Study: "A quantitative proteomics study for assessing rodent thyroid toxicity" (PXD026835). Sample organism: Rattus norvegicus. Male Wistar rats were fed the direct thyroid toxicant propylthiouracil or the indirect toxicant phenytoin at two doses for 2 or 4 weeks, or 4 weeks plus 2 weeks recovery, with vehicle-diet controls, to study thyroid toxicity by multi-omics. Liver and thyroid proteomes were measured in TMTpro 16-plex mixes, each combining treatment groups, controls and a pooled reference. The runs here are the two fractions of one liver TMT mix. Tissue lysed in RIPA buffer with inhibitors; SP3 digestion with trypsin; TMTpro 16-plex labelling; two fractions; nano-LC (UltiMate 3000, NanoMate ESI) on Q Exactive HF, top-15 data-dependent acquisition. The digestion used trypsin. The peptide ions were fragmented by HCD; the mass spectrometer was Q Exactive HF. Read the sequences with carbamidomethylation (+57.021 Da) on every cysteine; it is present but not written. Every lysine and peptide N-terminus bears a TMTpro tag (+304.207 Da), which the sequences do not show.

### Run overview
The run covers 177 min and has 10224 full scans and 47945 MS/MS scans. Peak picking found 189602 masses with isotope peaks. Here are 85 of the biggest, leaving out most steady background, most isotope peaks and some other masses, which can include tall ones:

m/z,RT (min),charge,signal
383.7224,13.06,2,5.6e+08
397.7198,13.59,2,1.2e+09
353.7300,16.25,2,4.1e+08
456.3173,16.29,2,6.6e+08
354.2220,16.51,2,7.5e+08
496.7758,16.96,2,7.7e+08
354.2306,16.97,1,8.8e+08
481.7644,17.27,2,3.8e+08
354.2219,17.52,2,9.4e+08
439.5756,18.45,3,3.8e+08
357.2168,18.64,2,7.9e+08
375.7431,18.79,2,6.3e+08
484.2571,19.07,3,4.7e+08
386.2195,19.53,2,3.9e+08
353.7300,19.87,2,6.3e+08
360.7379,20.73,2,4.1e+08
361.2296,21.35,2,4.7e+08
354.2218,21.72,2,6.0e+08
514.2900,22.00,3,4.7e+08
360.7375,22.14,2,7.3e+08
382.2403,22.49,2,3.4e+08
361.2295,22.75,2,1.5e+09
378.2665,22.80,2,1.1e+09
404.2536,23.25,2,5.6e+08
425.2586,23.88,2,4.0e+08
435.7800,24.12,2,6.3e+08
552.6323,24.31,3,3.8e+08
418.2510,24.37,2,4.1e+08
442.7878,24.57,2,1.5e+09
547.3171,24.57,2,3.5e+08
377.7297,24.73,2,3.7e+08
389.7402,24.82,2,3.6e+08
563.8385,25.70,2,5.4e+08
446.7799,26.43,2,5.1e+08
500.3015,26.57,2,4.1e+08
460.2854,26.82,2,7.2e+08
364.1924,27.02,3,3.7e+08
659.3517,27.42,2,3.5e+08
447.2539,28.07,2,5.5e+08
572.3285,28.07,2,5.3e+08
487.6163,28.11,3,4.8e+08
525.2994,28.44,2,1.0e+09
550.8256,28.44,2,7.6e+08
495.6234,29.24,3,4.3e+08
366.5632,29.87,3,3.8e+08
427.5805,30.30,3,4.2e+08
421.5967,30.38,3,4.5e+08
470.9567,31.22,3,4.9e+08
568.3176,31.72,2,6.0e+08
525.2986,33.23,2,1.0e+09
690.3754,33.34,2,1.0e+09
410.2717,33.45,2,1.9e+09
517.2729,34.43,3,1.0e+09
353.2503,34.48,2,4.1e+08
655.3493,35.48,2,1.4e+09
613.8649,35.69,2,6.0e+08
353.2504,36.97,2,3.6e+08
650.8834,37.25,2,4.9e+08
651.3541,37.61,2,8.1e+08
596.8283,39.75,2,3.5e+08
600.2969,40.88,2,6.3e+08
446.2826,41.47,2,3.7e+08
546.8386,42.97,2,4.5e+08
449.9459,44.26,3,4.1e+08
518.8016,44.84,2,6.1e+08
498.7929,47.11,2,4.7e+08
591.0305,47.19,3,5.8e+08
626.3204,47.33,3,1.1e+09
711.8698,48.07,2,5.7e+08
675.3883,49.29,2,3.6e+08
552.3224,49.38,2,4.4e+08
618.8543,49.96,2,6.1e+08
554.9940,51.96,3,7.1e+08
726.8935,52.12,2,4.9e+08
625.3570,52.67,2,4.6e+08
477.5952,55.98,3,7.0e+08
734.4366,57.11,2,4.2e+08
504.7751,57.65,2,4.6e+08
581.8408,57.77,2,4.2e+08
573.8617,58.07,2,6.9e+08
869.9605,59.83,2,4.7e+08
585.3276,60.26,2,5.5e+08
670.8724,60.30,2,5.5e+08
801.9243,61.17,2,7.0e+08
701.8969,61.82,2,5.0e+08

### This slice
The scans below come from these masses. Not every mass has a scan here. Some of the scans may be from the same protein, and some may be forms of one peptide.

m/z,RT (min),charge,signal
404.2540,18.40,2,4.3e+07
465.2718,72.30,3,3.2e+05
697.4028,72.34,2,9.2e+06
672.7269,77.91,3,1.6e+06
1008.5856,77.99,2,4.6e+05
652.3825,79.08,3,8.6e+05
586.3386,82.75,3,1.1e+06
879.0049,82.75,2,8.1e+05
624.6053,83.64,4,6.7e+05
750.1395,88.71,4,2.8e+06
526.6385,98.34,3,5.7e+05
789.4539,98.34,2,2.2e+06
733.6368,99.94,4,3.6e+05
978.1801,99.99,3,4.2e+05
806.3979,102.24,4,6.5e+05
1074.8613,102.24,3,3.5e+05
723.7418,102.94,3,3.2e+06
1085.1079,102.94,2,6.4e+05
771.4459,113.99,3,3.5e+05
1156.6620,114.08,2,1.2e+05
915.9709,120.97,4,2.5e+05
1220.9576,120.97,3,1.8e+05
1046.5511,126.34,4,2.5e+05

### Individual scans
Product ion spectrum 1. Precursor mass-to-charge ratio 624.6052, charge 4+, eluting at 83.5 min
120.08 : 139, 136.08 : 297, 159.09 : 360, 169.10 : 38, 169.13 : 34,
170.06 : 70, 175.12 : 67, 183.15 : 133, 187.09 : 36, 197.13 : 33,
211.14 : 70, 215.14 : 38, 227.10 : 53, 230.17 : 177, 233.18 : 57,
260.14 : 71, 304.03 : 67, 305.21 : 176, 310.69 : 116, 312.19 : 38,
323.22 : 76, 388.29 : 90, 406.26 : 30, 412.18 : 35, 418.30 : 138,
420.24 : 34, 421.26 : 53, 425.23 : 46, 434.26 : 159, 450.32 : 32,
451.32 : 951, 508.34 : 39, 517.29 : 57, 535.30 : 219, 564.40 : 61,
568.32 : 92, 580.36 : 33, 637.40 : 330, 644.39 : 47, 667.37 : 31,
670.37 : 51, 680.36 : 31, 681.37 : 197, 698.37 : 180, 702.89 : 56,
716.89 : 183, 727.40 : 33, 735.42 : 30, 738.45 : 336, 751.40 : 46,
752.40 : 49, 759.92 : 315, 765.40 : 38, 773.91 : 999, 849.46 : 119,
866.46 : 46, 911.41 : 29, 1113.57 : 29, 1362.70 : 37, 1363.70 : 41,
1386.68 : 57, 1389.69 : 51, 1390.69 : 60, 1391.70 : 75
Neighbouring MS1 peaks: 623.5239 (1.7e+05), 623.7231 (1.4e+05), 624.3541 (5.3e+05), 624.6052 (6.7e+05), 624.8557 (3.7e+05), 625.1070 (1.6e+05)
Best candidate: ETYPALRPEANPLTWK picked at isotope +1
Conf.: secure
Assignments: 136.08 -> imm. Y; 159.09 -> imm. W; 169.10 -> internal-PA; 183.15 -> internal-PL-CO; 197.13 -> internal-LT-H2O; 211.14 -> internal-PL; 215.14 -> internal-LT; 227.10 -> internal-PE; 305.21 -> cleaved tag; 310.69 -> y(2)-NH3^2; 312.19 -> internal-PLT; 406.26 -> a(1); 412.18 -> internal-PEAN; 434.26 -> b(1); 451.32 -> y(1); 517.29 -> b(2)-H2O; 535.30 -> b(2); 568.32 -> b(7)^2; 637.40 -> y(2); 670.37 -> a(3); 680.36 -> b(3)-H2O; 681.37 -> b(9)^2; 698.37 -> b(3); 716.89 -> b(10)^2; 738.45 -> y(3); 765.40 -> b(11)-NH3^2; 773.91 -> b(11)^2; 866.46 -> b(5)

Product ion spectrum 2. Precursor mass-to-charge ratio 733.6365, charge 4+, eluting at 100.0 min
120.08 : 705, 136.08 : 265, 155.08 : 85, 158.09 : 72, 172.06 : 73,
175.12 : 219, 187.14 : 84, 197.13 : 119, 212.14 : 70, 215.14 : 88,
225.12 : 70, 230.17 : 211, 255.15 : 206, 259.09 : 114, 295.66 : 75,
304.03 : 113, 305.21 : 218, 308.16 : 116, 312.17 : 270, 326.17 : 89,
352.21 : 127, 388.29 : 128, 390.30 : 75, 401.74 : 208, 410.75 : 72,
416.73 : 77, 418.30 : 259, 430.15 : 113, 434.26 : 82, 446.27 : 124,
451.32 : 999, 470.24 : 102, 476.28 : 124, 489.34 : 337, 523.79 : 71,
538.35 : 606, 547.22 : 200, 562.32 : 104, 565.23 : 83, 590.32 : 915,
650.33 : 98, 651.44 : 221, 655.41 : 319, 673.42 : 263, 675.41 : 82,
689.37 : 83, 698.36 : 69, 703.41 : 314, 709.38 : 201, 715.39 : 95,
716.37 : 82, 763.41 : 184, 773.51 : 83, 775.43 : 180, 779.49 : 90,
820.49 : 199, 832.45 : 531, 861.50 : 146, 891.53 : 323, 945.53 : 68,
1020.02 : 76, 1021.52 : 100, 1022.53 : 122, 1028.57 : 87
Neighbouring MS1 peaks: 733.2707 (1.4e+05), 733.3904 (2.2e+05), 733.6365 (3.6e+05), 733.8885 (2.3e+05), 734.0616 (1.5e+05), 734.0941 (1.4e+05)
Best candidate: GNNIEITLGSDMTNQMQQLSK picked at isotope +1
Conf.: probable
Assignments: 305.21 -> cleaved tag; 451.32 -> y(1); 476.28 -> b(2); 538.35 -> y(2); 590.32 -> b(3); 651.44 -> y(3); 675.41 -> a(4); 703.41 -> b(4); 779.49 -> y(4); 832.45 -> b(5); 945.53 -> b(6); 1028.57 -> b(7)-H2O

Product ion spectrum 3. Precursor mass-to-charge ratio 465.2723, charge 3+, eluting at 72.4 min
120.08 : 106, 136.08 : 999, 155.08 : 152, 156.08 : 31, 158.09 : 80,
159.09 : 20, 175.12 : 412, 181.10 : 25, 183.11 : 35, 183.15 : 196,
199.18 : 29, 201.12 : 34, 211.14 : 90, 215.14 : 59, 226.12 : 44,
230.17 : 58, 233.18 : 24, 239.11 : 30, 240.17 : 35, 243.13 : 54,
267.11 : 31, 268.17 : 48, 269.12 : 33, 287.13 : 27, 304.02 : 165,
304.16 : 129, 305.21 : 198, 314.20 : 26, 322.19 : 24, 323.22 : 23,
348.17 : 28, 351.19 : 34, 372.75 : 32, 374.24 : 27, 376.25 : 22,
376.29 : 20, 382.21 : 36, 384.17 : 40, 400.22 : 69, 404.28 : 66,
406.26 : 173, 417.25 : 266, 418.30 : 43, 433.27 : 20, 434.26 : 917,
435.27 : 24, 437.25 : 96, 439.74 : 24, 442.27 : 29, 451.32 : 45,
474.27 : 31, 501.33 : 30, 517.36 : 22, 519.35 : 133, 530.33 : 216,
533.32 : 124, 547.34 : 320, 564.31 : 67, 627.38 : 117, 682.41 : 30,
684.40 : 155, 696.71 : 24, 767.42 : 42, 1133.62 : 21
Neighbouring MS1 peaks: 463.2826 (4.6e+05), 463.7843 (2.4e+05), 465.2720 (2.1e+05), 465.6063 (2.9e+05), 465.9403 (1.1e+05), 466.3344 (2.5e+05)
Best candidate: EIYGPILER
Conf.: secure
Assignments: 136.08 -> imm. Y; 155.08 -> internal-GP; 158.09 -> y(1)-NH3; 175.12 -> y(1); 183.15 -> internal-PI-CO; 211.14 -> internal-PI; 215.14 -> internal-LE-CO; 243.13 -> internal-LE; 268.17 -> internal-GPI; 287.13 -> y(2)-NH3; 304.16 -> y(2); 305.21 -> cleaved tag; 314.20 -> y(5)^2; 400.22 -> y(3)-NH3; 406.26 -> a(1); 417.25 -> y(3); 434.26 -> b(1); 519.35 -> a(2); 530.33 -> y(4); 547.34 -> b(2); 627.38 -> y(5); 682.41 -> a(3); 684.40 -> y(6); 767.42 -> b(4)

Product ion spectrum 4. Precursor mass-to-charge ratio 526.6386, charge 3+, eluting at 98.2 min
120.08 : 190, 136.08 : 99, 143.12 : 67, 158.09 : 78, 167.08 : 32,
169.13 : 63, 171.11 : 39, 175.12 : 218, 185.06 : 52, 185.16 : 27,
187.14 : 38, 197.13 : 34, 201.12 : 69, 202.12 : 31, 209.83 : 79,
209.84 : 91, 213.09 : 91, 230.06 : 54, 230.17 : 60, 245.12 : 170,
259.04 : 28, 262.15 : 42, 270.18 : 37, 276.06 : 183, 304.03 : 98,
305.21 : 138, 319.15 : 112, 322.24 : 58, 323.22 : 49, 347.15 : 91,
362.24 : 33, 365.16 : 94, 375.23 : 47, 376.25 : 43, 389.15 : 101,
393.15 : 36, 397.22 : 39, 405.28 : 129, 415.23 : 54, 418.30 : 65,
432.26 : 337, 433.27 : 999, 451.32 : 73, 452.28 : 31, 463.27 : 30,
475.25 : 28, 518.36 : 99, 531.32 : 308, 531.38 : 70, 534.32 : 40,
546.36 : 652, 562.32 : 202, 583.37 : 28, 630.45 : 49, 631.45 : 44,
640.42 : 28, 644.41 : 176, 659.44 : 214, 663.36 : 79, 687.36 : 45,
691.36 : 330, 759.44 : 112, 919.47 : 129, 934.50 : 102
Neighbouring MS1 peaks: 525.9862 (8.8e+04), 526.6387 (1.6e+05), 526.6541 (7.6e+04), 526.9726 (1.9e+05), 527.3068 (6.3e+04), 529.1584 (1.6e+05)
Best candidate: QLLCDLVGISR
Conf.: secure
Assignments: 143.12 -> internal-GI-CO; 158.09 -> y(1)-NH3; 171.11 -> internal-GI; 175.12 -> y(1); 201.12 -> internal-IS; 245.12 -> y(2)-NH3; 262.15 -> y(2); 270.18 -> internal-LVG; 276.06 -> internal-CD; 305.21 -> cleaved tag; 375.23 -> y(3); 389.15 -> internal-LCD; 405.28 -> a(1); 415.23 -> y(4)-NH3; 432.26 -> y(4); 433.27 -> b(1); 518.36 -> a(2); 531.32 -> y(5); 546.36 -> b(2); 631.45 -> a(3); 644.41 -> y(6); 659.44 -> b(3); 759.44 -> y(7); 919.47 -> y(8); 934.50 -> b(5)

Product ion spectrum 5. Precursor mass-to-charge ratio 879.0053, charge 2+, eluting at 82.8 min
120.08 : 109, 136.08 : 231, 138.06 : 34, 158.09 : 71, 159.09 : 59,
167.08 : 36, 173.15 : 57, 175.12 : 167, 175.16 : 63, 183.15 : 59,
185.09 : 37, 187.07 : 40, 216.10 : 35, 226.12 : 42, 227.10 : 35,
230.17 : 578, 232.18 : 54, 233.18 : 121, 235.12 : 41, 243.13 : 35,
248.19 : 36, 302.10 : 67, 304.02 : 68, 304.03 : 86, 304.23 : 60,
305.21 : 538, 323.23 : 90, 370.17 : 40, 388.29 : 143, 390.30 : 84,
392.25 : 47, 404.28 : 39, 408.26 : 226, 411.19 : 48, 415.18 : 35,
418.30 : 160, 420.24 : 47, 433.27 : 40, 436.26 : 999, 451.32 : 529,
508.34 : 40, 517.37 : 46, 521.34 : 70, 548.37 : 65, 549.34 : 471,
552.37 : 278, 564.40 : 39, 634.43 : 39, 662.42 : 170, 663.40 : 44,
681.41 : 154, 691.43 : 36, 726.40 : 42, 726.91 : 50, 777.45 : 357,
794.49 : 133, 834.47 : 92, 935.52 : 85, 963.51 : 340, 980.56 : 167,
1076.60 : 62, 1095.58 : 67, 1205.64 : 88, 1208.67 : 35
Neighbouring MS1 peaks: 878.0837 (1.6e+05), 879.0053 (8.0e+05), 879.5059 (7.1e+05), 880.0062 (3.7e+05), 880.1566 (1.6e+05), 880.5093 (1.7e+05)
Best candidate: MLLDGEIETK
Conf.: secure
Assignments: 187.07 -> internal-GE; 243.13 -> internal-EI; 302.10 -> internal-DGE; 305.21 -> cleaved tag; 408.26 -> a(1); 415.18 -> internal-LDGE; 436.26 -> b(1); 451.32 -> y(1); 521.34 -> a(2); 549.34 -> b(2); 552.37 -> y(2); 634.43 -> a(3); 662.42 -> b(3); 663.40 -> y(3)-H2O; 681.41 -> y(3); 777.45 -> b(4); 794.49 -> y(4); 834.47 -> b(5); 935.52 -> a(6); 963.51 -> b(6); 980.56 -> y(6); 1076.60 -> b(7); 1095.58 -> y(7); 1205.64 -> b(8); 1208.67 -> y(8)

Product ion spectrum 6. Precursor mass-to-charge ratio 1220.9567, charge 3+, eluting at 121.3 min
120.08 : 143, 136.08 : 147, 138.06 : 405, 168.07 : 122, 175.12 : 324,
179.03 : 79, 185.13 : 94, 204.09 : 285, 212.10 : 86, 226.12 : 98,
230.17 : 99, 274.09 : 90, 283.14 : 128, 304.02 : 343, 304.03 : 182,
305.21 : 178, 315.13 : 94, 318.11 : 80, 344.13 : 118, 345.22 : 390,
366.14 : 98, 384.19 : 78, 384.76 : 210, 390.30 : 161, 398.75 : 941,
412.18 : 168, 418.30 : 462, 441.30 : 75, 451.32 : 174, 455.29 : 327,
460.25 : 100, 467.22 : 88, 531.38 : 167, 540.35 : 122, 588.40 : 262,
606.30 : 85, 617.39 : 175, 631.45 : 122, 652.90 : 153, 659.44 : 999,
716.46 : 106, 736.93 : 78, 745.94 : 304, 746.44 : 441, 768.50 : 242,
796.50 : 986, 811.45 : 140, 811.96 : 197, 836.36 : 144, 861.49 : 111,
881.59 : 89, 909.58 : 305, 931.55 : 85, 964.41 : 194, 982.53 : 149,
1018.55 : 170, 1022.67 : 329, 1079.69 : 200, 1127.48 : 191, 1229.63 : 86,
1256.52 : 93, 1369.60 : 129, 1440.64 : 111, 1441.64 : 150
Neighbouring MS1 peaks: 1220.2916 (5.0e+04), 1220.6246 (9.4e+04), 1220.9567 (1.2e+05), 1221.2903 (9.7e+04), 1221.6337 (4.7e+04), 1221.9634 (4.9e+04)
Best candidate: VVNVTGGVSFLNSVTPMDYFPGLNLEGYPNR
Conf.: uncertain
Assignments: 120.08 -> imm. F; 136.08 -> imm. Y; 175.12 -> y(1); 305.21 -> cleaved tag; 606.30 -> y(5); 617.39 -> b(3); 716.46 -> b(4); 931.55 -> b(7); 1229.63 -> y(11)

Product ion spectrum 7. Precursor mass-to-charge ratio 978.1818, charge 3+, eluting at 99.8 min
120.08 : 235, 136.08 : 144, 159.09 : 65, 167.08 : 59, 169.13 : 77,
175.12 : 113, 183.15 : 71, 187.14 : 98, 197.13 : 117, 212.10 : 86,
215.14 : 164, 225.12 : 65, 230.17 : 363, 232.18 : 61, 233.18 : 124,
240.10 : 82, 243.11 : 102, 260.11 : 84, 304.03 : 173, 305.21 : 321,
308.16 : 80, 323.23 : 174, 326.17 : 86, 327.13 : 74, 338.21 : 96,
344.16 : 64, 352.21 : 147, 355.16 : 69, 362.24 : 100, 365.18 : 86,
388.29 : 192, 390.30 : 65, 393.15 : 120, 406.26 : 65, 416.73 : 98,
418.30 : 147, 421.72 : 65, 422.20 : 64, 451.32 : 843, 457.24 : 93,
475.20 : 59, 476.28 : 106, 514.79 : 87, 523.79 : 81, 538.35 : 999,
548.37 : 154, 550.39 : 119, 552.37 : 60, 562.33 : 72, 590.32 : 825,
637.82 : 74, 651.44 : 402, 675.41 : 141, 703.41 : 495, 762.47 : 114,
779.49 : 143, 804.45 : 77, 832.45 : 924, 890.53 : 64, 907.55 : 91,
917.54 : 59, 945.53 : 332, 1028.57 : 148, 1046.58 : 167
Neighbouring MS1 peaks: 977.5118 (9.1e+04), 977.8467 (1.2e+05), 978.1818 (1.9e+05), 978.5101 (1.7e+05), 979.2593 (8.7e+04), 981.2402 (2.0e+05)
Best candidate: GNNIEITLGSDMTNQMQQLSK picked at isotope +2
Conf.: secure
Assignments: 187.14 -> internal-IT-CO; 197.13 -> internal-IT-H2O; 215.14 -> internal-IT; 243.11 -> internal-NQ; 260.11 -> internal-QM; 305.21 -> cleaved tag; 344.16 -> internal-TNQ; 362.24 -> b(1); 451.32 -> y(1); 457.24 -> internal-QQLS; 475.20 -> internal-MTNQ; 476.28 -> b(2); 538.35 -> y(2); 562.33 -> a(3); 590.32 -> b(3); 651.44 -> y(3); 675.41 -> a(4); 703.41 -> b(4); 762.47 -> y(4)-NH3; 779.49 -> y(4); 804.45 -> a(5); 832.45 -> b(5); 890.53 -> y(5)-NH3; 907.55 -> y(5); 917.54 -> a(6); 945.53 -> b(6); 1028.57 -> b(7)-H2O; 1046.58 -> b(7)

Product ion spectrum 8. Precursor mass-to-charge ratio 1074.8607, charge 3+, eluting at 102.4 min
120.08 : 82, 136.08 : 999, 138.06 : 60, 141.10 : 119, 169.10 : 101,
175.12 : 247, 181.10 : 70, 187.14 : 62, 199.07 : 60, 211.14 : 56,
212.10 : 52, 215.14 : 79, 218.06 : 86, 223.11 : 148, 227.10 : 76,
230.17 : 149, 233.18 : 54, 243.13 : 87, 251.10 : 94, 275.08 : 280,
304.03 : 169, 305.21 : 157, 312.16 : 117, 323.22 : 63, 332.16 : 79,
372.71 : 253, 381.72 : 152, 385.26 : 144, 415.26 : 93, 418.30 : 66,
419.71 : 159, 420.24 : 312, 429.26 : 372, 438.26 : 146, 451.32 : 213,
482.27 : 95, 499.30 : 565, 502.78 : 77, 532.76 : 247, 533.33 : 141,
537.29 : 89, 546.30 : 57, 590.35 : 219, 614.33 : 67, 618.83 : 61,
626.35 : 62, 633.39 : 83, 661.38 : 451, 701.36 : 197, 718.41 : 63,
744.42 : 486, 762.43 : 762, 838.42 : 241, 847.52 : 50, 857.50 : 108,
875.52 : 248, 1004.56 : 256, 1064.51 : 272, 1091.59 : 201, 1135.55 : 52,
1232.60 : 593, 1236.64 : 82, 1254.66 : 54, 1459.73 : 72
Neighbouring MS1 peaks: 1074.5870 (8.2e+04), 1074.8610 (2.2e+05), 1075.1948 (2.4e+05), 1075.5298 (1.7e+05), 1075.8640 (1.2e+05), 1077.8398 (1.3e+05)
Best candidate: DLGATIESYVSYCGGLPAPEHSDNPLR
Conf.: secure
Assignments: 136.08 -> imm. Y; 141.10 -> internal-PA-CO; 169.10 -> internal-PA; 175.12 -> y(1); 187.14 -> internal-TI-CO; 211.14 -> internal-LP; 212.10 -> internal-NP; 215.14 -> internal-TI; 218.06 -> internal-CG; 223.11 -> internal-SY-CO; 227.10 -> internal-PE; 243.13 -> internal-IE; 251.10 -> internal-SY; 275.08 -> internal-CGG; 305.21 -> cleaved tag; 385.26 -> y(3); 419.71 -> y(7)^2; 420.24 -> b(1); 482.27 -> y(4)-NH3; 499.30 -> y(4); 532.76 -> y(9)^2; 533.33 -> b(2); 590.35 -> b(3); 614.33 -> y(5); 633.39 -> a(4); 661.38 -> b(4); 701.36 -> y(6); 744.42 -> b(5)-H2O; 762.43 -> b(5); 838.42 -> y(7); 847.52 -> a(6); 857.50 -> b(6)-H2O; 875.52 -> b(6); 1004.56 -> b(7); 1064.51 -> y(9); 1091.59 -> b(8); 1135.55 -> y(10); 1232.60 -> y(11); 1236.64 -> b(9)-H2O; 1254.66 -> b(9); 1459.73 -> y(14)

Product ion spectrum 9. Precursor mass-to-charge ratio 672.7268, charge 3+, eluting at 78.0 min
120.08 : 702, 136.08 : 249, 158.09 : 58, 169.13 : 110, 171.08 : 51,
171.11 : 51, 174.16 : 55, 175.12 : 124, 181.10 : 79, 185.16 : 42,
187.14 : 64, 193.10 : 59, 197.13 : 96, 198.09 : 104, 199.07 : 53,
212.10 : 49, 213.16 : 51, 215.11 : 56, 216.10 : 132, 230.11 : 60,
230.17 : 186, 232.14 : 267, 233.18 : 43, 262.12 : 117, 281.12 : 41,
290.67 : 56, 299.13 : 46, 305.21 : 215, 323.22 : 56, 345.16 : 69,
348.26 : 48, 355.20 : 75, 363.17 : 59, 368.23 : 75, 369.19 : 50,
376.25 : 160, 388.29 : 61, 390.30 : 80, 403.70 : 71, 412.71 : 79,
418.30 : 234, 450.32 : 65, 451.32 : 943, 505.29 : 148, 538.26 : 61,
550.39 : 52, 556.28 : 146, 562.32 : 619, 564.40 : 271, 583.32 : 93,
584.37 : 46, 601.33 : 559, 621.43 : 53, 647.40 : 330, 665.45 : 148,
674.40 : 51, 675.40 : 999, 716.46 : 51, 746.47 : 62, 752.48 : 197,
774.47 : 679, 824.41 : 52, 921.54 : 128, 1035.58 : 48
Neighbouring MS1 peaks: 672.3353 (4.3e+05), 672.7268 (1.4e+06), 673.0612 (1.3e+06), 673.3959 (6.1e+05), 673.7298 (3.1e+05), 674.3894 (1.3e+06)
Best candidate: AEGIVFNTQSTIK
Conf.: secure
Assignments: 120.08 -> imm. F; 171.11 -> internal-GI; 185.16 -> internal-IV-CO; 198.09 -> internal-NT-H2O; 212.10 -> internal-TQ-H2O; 213.16 -> internal-IV; 216.10 -> internal-NT; 230.11 -> internal-TQ; 262.12 -> internal-FN; 305.21 -> cleaved tag; 345.16 -> internal-FNT-H2O; 348.26 -> a(1); 363.17 -> internal-FNT; 368.23 -> y(4)-NH3^2; 376.25 -> b(1); 451.32 -> y(1); 505.29 -> b(2); 562.32 -> b(3); 564.40 -> y(2); 647.40 -> a(4); 665.45 -> y(3); 675.40 -> b(4); 746.47 -> a(5); 752.48 -> y(4); 774.47 -> b(5); 921.54 -> b(6); 1035.58 -> b(7)

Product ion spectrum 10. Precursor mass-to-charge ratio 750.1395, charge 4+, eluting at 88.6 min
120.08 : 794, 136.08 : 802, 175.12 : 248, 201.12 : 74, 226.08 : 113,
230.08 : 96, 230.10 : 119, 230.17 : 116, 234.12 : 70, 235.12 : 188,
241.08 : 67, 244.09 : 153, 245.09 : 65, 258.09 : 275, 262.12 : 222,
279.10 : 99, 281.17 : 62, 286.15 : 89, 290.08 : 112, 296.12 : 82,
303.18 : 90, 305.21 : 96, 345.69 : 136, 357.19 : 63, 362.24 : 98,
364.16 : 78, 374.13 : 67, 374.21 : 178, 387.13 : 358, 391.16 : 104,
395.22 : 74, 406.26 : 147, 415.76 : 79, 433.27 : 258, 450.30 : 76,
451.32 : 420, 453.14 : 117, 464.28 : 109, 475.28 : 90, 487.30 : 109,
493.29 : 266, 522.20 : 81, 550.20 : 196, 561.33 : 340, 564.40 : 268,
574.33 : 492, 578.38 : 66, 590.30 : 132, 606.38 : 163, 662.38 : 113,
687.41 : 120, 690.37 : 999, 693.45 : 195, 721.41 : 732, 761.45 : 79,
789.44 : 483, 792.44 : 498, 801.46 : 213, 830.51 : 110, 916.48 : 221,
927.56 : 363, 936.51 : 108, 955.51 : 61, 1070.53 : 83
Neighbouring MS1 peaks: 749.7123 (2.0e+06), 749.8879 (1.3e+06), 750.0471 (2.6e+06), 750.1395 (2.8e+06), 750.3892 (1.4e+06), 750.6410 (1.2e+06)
Best candidate: GAQEVFNELPCEYVEPHELK picked at isotope +1
Conf.: secure
Assignments: 120.08 -> imm. F; 136.08 -> imm. Y; 226.08 -> internal-NE-H2O; 230.10 -> internal-PC-CO; 234.12 -> internal-FN-CO; 235.12 -> internal-PH; 244.09 -> internal-NE; 258.09 -> internal-PC; 262.12 -> internal-FN; 290.08 -> internal-CE; 305.21 -> cleaved tag; 362.24 -> b(1); 364.16 -> internal-EPH; 387.13 -> internal-PCE; 391.16 -> internal-FNE; 415.76 -> y(4)^2; 433.27 -> b(2); 451.32 -> y(1); 453.14 -> internal-CEY; 464.28 -> y(5)^2; 550.20 -> internal-PCEY; 561.33 -> b(3); 564.40 -> y(2); 662.38 -> a(4); 690.37 -> b(4); 693.45 -> y(3); 761.45 -> a(5); 789.44 -> b(5); 830.51 -> y(4); 927.56 -> y(5); 936.51 -> b(6)

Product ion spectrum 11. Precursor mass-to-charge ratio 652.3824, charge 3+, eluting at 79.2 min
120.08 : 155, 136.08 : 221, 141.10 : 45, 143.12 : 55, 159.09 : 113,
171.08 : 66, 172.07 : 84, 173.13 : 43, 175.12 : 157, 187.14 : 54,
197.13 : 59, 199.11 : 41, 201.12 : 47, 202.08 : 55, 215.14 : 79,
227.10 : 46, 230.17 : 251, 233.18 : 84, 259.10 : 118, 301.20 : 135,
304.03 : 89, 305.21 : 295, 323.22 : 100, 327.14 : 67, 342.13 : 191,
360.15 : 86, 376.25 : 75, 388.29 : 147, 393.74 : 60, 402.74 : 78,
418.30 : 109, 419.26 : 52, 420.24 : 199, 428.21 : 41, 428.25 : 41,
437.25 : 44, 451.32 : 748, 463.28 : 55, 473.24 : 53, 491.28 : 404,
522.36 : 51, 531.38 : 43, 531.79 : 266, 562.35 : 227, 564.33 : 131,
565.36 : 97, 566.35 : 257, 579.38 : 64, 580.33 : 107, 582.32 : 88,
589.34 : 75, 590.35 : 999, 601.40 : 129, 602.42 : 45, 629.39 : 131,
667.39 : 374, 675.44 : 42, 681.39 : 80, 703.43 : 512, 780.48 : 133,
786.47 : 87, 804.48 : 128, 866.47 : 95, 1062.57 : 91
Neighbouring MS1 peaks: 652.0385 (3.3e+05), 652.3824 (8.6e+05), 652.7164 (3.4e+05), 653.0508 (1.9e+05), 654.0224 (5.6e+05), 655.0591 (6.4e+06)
Best candidate: DAVITSNGLLTDK
Conf.: secure
Assignments: 172.07 -> internal-NG; 187.14 -> internal-IT-CO; 197.13 -> internal-IT-H2O; 202.08 -> internal-SN; 215.14 -> internal-IT; 259.10 -> internal-SNG; 305.21 -> cleaved tag; 360.15 -> internal-TSNG; 420.24 -> b(1); 451.32 -> y(1); 463.28 -> a(2); 491.28 -> b(2); 562.35 -> a(3); 566.35 -> y(2); 590.35 -> b(3); 667.39 -> y(3); 675.44 -> a(4); 703.43 -> b(4); 780.48 -> y(4); 786.47 -> b(5)-H2O; 804.48 -> b(5); 1062.57 -> b(8)

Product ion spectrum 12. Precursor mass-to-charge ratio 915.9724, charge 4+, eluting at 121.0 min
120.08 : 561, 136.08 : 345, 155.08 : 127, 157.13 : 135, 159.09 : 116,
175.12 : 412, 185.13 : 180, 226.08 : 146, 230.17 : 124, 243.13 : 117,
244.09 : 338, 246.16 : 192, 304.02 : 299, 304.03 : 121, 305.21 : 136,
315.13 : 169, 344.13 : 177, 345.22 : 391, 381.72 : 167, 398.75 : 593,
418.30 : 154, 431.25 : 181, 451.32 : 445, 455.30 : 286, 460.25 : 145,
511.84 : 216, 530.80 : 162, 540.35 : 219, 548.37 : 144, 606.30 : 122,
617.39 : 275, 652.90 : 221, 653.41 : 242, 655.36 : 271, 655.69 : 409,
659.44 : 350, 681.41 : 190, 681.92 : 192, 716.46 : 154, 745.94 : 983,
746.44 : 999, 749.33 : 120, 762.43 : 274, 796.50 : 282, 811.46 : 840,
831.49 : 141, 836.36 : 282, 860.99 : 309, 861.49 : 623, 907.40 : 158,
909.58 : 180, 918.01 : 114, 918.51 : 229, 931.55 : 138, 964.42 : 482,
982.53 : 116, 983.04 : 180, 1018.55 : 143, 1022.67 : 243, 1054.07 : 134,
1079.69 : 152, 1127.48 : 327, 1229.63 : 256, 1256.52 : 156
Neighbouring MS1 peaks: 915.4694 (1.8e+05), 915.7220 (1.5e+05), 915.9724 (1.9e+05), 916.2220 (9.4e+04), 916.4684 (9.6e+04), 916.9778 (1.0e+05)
Best candidate: VVNVTGGVSFLNSVTPMDYFPGLNLEGYPNR
Conf.: uncertain
Assignments: 120.08 -> imm. F; 136.08 -> imm. Y; 175.12 -> y(1); 305.21 -> cleaved tag; 606.30 -> y(5); 617.39 -> b(3); 716.46 -> b(4); 931.55 -> b(7); 1229.63 -> y(11)

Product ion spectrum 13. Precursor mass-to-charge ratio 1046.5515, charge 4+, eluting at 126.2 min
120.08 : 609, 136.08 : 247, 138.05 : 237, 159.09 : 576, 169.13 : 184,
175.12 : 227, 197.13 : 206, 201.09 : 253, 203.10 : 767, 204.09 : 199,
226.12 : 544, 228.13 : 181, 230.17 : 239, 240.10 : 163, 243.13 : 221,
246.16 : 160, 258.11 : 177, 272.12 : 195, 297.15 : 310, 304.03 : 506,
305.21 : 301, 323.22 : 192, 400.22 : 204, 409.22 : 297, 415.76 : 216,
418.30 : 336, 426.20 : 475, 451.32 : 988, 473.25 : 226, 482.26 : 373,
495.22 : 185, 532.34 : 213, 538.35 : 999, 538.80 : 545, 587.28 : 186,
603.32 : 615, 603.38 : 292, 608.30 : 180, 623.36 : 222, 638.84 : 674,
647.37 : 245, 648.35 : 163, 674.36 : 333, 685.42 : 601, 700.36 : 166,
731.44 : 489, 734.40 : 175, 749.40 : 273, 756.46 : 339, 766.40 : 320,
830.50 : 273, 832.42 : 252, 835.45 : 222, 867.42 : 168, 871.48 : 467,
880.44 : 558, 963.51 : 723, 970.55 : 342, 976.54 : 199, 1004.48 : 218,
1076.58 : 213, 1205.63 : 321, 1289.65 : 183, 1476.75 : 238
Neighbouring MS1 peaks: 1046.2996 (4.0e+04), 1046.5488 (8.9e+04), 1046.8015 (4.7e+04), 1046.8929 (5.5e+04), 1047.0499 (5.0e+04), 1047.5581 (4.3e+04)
Best candidate: LGGDSTQLEAAEWLGLLGDEQVPQAESIVDAFSK picked at isotope +1
Conf.: probable
Assignments: 120.08 -> imm. F; 159.09 -> imm. W; 272.12 -> internal-EAA; 297.15 -> internal-PQA; 305.21 -> cleaved tag; 418.30 -> b(1); 426.20 -> internal-PQAE; 451.32 -> y(1); 532.34 -> b(3); 538.35 -> y(2); 647.37 -> b(4); 685.42 -> y(3); 734.40 -> b(5); 756.46 -> y(4); 835.45 -> b(6); 871.48 -> y(5); 963.51 -> b(7); 970.55 -> y(6); 1076.58 -> b(8); 1205.63 -> b(9); 1476.75 -> b(12)

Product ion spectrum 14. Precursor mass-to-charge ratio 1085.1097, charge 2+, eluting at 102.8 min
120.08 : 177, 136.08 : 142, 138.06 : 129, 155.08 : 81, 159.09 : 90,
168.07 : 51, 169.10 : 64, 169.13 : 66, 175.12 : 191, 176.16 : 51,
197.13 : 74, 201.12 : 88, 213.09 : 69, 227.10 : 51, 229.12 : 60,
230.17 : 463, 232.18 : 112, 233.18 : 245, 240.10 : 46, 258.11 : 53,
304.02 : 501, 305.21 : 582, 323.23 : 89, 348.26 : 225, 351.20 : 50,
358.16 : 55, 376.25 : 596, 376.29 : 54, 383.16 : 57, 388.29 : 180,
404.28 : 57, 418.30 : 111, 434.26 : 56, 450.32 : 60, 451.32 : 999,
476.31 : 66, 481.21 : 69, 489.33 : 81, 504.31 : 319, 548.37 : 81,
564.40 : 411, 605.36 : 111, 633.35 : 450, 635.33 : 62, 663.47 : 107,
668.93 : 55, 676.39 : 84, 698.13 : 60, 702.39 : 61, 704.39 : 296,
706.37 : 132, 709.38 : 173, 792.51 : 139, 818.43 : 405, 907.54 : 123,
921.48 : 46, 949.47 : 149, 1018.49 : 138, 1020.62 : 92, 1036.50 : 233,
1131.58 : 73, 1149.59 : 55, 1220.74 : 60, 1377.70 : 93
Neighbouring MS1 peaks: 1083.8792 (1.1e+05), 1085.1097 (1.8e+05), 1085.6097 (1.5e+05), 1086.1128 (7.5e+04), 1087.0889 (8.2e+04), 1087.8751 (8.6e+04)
Best candidate: AQEANMSLLDEVLK
Conf.: secure
Assignments: 201.12 -> internal-SL; 229.12 -> internal-LD; 240.10 -> internal-QE-H2O; 258.11 -> internal-QE; 305.21 -> cleaved tag; 348.26 -> a(1); 358.16 -> internal-LDE; 376.25 -> b(1); 451.32 -> y(1); 476.31 -> a(2); 504.31 -> b(2); 564.40 -> y(2); 605.36 -> a(3); 633.35 -> b(3); 663.47 -> y(3); 676.39 -> y(9)^2; 704.39 -> b(4); 792.51 -> y(4); 818.43 -> b(5); 907.54 -> y(5); 921.48 -> a(6); 949.47 -> b(6); 1018.49 -> b(7)-H2O; 1020.62 -> y(6); 1036.50 -> b(7); 1131.58 -> b(8)-H2O; 1149.59 -> b(8); 1220.74 -> y(8); 1377.70 -> b(10)

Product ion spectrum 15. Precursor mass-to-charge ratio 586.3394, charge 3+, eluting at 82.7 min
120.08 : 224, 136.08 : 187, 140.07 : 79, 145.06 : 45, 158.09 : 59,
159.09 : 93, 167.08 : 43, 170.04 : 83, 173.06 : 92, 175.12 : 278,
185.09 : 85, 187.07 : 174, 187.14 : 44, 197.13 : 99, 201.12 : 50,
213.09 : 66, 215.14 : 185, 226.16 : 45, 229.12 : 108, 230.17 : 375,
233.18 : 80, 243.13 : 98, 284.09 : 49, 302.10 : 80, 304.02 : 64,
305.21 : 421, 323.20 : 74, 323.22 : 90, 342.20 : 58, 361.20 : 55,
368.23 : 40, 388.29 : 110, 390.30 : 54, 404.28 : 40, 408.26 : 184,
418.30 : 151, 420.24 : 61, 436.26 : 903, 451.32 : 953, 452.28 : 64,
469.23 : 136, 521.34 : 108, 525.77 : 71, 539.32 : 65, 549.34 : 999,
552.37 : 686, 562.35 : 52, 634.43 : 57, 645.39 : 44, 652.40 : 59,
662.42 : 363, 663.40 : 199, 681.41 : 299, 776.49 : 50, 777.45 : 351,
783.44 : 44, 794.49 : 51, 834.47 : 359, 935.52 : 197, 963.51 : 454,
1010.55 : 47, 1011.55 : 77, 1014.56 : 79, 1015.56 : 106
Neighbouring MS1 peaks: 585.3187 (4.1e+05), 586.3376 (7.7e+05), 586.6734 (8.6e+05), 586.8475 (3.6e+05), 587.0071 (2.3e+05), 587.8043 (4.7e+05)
Same neutral mass as scan 5, at another charge and at about the same time. Shared peaks include scan 5's b(3), b(4), b(5), b(6), y(1), y(2), y(3) and y(4).
Best candidate: MLLDGEIETK
Conf.: secure
Assignments: 145.06 -> internal-DG-CO; 173.06 -> internal-DG; 187.07 -> internal-GE; 201.12 -> internal-LD-CO; 215.14 -> internal-EI-CO; 226.16 -> y(1)^2; 229.12 -> internal-LD; 243.13 -> internal-EI; 284.09 -> internal-DGE-H2O; 302.10 -> internal-DGE; 305.21 -> cleaved tag; 342.20 -> internal-LLD; 408.26 -> a(1); 436.26 -> b(1); 451.32 -> y(1); 521.34 -> a(2); 549.34 -> b(2); 552.37 -> y(2); 634.43 -> a(3); 662.42 -> b(3); 663.40 -> y(3)-H2O; 681.41 -> y(3); 776.49 -> y(4)-H2O; 777.45 -> b(4); 794.49 -> y(4); 834.47 -> b(5); 935.52 -> a(6); 963.51 -> b(6)

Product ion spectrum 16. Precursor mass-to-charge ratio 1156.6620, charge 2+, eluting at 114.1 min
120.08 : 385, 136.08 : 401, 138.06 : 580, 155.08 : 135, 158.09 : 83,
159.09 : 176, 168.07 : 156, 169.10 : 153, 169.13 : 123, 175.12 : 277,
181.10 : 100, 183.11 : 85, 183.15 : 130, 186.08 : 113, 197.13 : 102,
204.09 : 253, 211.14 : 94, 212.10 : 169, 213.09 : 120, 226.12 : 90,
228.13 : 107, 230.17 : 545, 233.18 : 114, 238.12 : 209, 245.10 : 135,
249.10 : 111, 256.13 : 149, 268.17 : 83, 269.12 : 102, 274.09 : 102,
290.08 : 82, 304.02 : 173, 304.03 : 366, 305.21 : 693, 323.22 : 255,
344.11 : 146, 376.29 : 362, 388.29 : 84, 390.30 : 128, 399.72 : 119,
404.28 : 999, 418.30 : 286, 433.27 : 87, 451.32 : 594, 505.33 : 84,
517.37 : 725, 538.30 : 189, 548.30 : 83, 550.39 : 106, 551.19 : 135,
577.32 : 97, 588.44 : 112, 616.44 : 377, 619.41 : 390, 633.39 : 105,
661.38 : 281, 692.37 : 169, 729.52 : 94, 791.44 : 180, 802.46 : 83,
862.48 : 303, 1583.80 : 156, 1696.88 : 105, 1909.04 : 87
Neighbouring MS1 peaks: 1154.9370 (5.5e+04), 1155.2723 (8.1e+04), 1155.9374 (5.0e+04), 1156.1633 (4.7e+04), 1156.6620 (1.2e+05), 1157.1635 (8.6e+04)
Best candidate: VLVLGSGYVSGPVLEYLSR
Conf.: probable
Assignments: 136.08 -> imm. Y; 158.09 -> y(1)-NH3; 175.12 -> y(1); 305.21 -> cleaved tag; 376.29 -> a(1); 404.28 -> b(1); 517.37 -> b(2); 538.30 -> y(4); 588.44 -> a(3); 616.44 -> b(3); 729.52 -> b(4); 1583.80 -> y(15); 1696.88 -> y(16); 1909.04 -> y(18)

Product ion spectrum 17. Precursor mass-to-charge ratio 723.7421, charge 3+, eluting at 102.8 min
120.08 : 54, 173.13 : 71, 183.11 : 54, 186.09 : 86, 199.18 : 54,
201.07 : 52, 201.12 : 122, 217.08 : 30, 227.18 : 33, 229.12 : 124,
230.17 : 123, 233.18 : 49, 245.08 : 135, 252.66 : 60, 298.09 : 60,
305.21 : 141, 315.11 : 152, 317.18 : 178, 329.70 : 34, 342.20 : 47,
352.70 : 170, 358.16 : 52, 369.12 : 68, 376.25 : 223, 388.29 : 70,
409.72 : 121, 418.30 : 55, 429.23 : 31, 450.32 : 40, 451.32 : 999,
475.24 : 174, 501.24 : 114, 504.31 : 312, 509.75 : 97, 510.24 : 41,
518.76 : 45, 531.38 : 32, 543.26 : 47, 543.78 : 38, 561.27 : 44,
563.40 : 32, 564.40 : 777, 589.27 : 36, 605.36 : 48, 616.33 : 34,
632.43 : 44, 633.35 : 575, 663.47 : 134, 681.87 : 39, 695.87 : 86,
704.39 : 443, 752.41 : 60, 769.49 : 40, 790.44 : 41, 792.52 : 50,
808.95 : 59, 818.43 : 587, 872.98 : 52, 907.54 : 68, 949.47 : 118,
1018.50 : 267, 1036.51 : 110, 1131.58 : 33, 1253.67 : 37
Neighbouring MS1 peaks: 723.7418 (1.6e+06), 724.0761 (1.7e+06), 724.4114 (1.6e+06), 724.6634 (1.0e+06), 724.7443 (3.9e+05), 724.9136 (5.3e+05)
Same neutral mass as scan 14, at another charge and at about the same time. The peaks in common include scan 14's b(5), b(6), b(7), y(1), y(2), y(3), y(4) and y(5).
Best candidate: AQEANMSLLDEVLK
Conf.: secure
Assignments: 173.13 -> internal-SL-CO; 183.11 -> internal-SL-H2O; 186.09 -> internal-AN; 199.18 -> internal-LL-CO; 201.12 -> internal-SL; 217.08 -> internal-DE-CO; 227.18 -> internal-LL; 229.12 -> internal-LD; 245.08 -> internal-DE; 305.21 -> cleaved tag; 342.20 -> internal-LLD; 358.16 -> internal-LDE; 376.25 -> b(1); 429.23 -> internal-SLLD; 451.32 -> y(1); 504.31 -> b(2); 564.40 -> y(2); 605.36 -> a(3); 616.33 -> b(3)-NH3; 633.35 -> b(3); 663.47 -> y(3); 704.39 -> b(4); 790.44 -> a(5); 792.52 -> y(4); 818.43 -> b(5); 907.54 -> y(5); 949.47 -> b(6); 1018.50 -> b(7)-H2O; 1036.51 -> b(7); 1131.58 -> b(8)-H2O

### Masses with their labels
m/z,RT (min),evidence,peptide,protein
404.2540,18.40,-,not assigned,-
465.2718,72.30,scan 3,EIYGPILER,Aass
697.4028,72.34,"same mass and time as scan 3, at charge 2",EIYGPILER,Aass
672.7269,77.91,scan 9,AEGIVFNTQSTIK,Aass
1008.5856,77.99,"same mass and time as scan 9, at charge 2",AEGIVFNTQSTIK,Aass
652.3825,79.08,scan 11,DAVITSNGLLTDK,Aass
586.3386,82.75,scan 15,MLLDGEIETK,Aass
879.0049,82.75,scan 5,MLLDGEIETK,Aass
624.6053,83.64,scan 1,ETYPALRPEANPLTWK picked at isotope +1,Aass
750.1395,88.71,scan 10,GAQEVFNELPCEYVEPHELK picked at isotope +1,Aass
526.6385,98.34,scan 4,QLLCDLVGISR,Aass
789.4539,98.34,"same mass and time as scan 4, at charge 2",QLLCDLVGISR,Aass
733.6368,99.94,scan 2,GNNIEITLGSDMTNQMQQLSK picked at isotope +1,Aass
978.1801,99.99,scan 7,GNNIEITLGSDMTNQMQQLSK picked at isotope +2,Aass
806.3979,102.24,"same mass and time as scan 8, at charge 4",DLGATIESYVSYCGGLPAPEHSDNPLR,Aass
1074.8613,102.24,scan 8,DLGATIESYVSYCGGLPAPEHSDNPLR,Aass
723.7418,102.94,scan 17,AQEANMSLLDEVLK,Aass
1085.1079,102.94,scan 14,AQEANMSLLDEVLK,Aass
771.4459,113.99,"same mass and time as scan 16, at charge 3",VLVLGSGYVSGPVLEYLSR,Aass
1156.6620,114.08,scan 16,VLVLGSGYVSGPVLEYLSR,Aass
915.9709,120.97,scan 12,VVNVTGGVSFLNSVTPMDYFPGLNLEGYPNR (uncertain),"Aass, if the peptide is right"
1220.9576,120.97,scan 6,VVNVTGGVSFLNSVTPMDYFPGLNLEGYPNR (uncertain),"Aass, if the peptide is right"
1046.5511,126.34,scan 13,LGGDSTQLEAAEWLGLLGDEQVPQAESIVDAFSK picked at isotope +1,Aass

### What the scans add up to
- Scans 1, 2, 3, 4, 5, 7, 8, 9, 10, 11, 13, 14, 15, 16 and 17: 12 peptides of Alpha-aminoadipic semialdehyde synthase, mitochondrial (Aass, A2VCW9). These scans cover residues 115-128, 230-249, 446-458, 483-522, 621-647, 746-772, 787-820, 884-893, 902-910 and 913-925 of its 926 residues. Scans 6 and 12 may belong here too.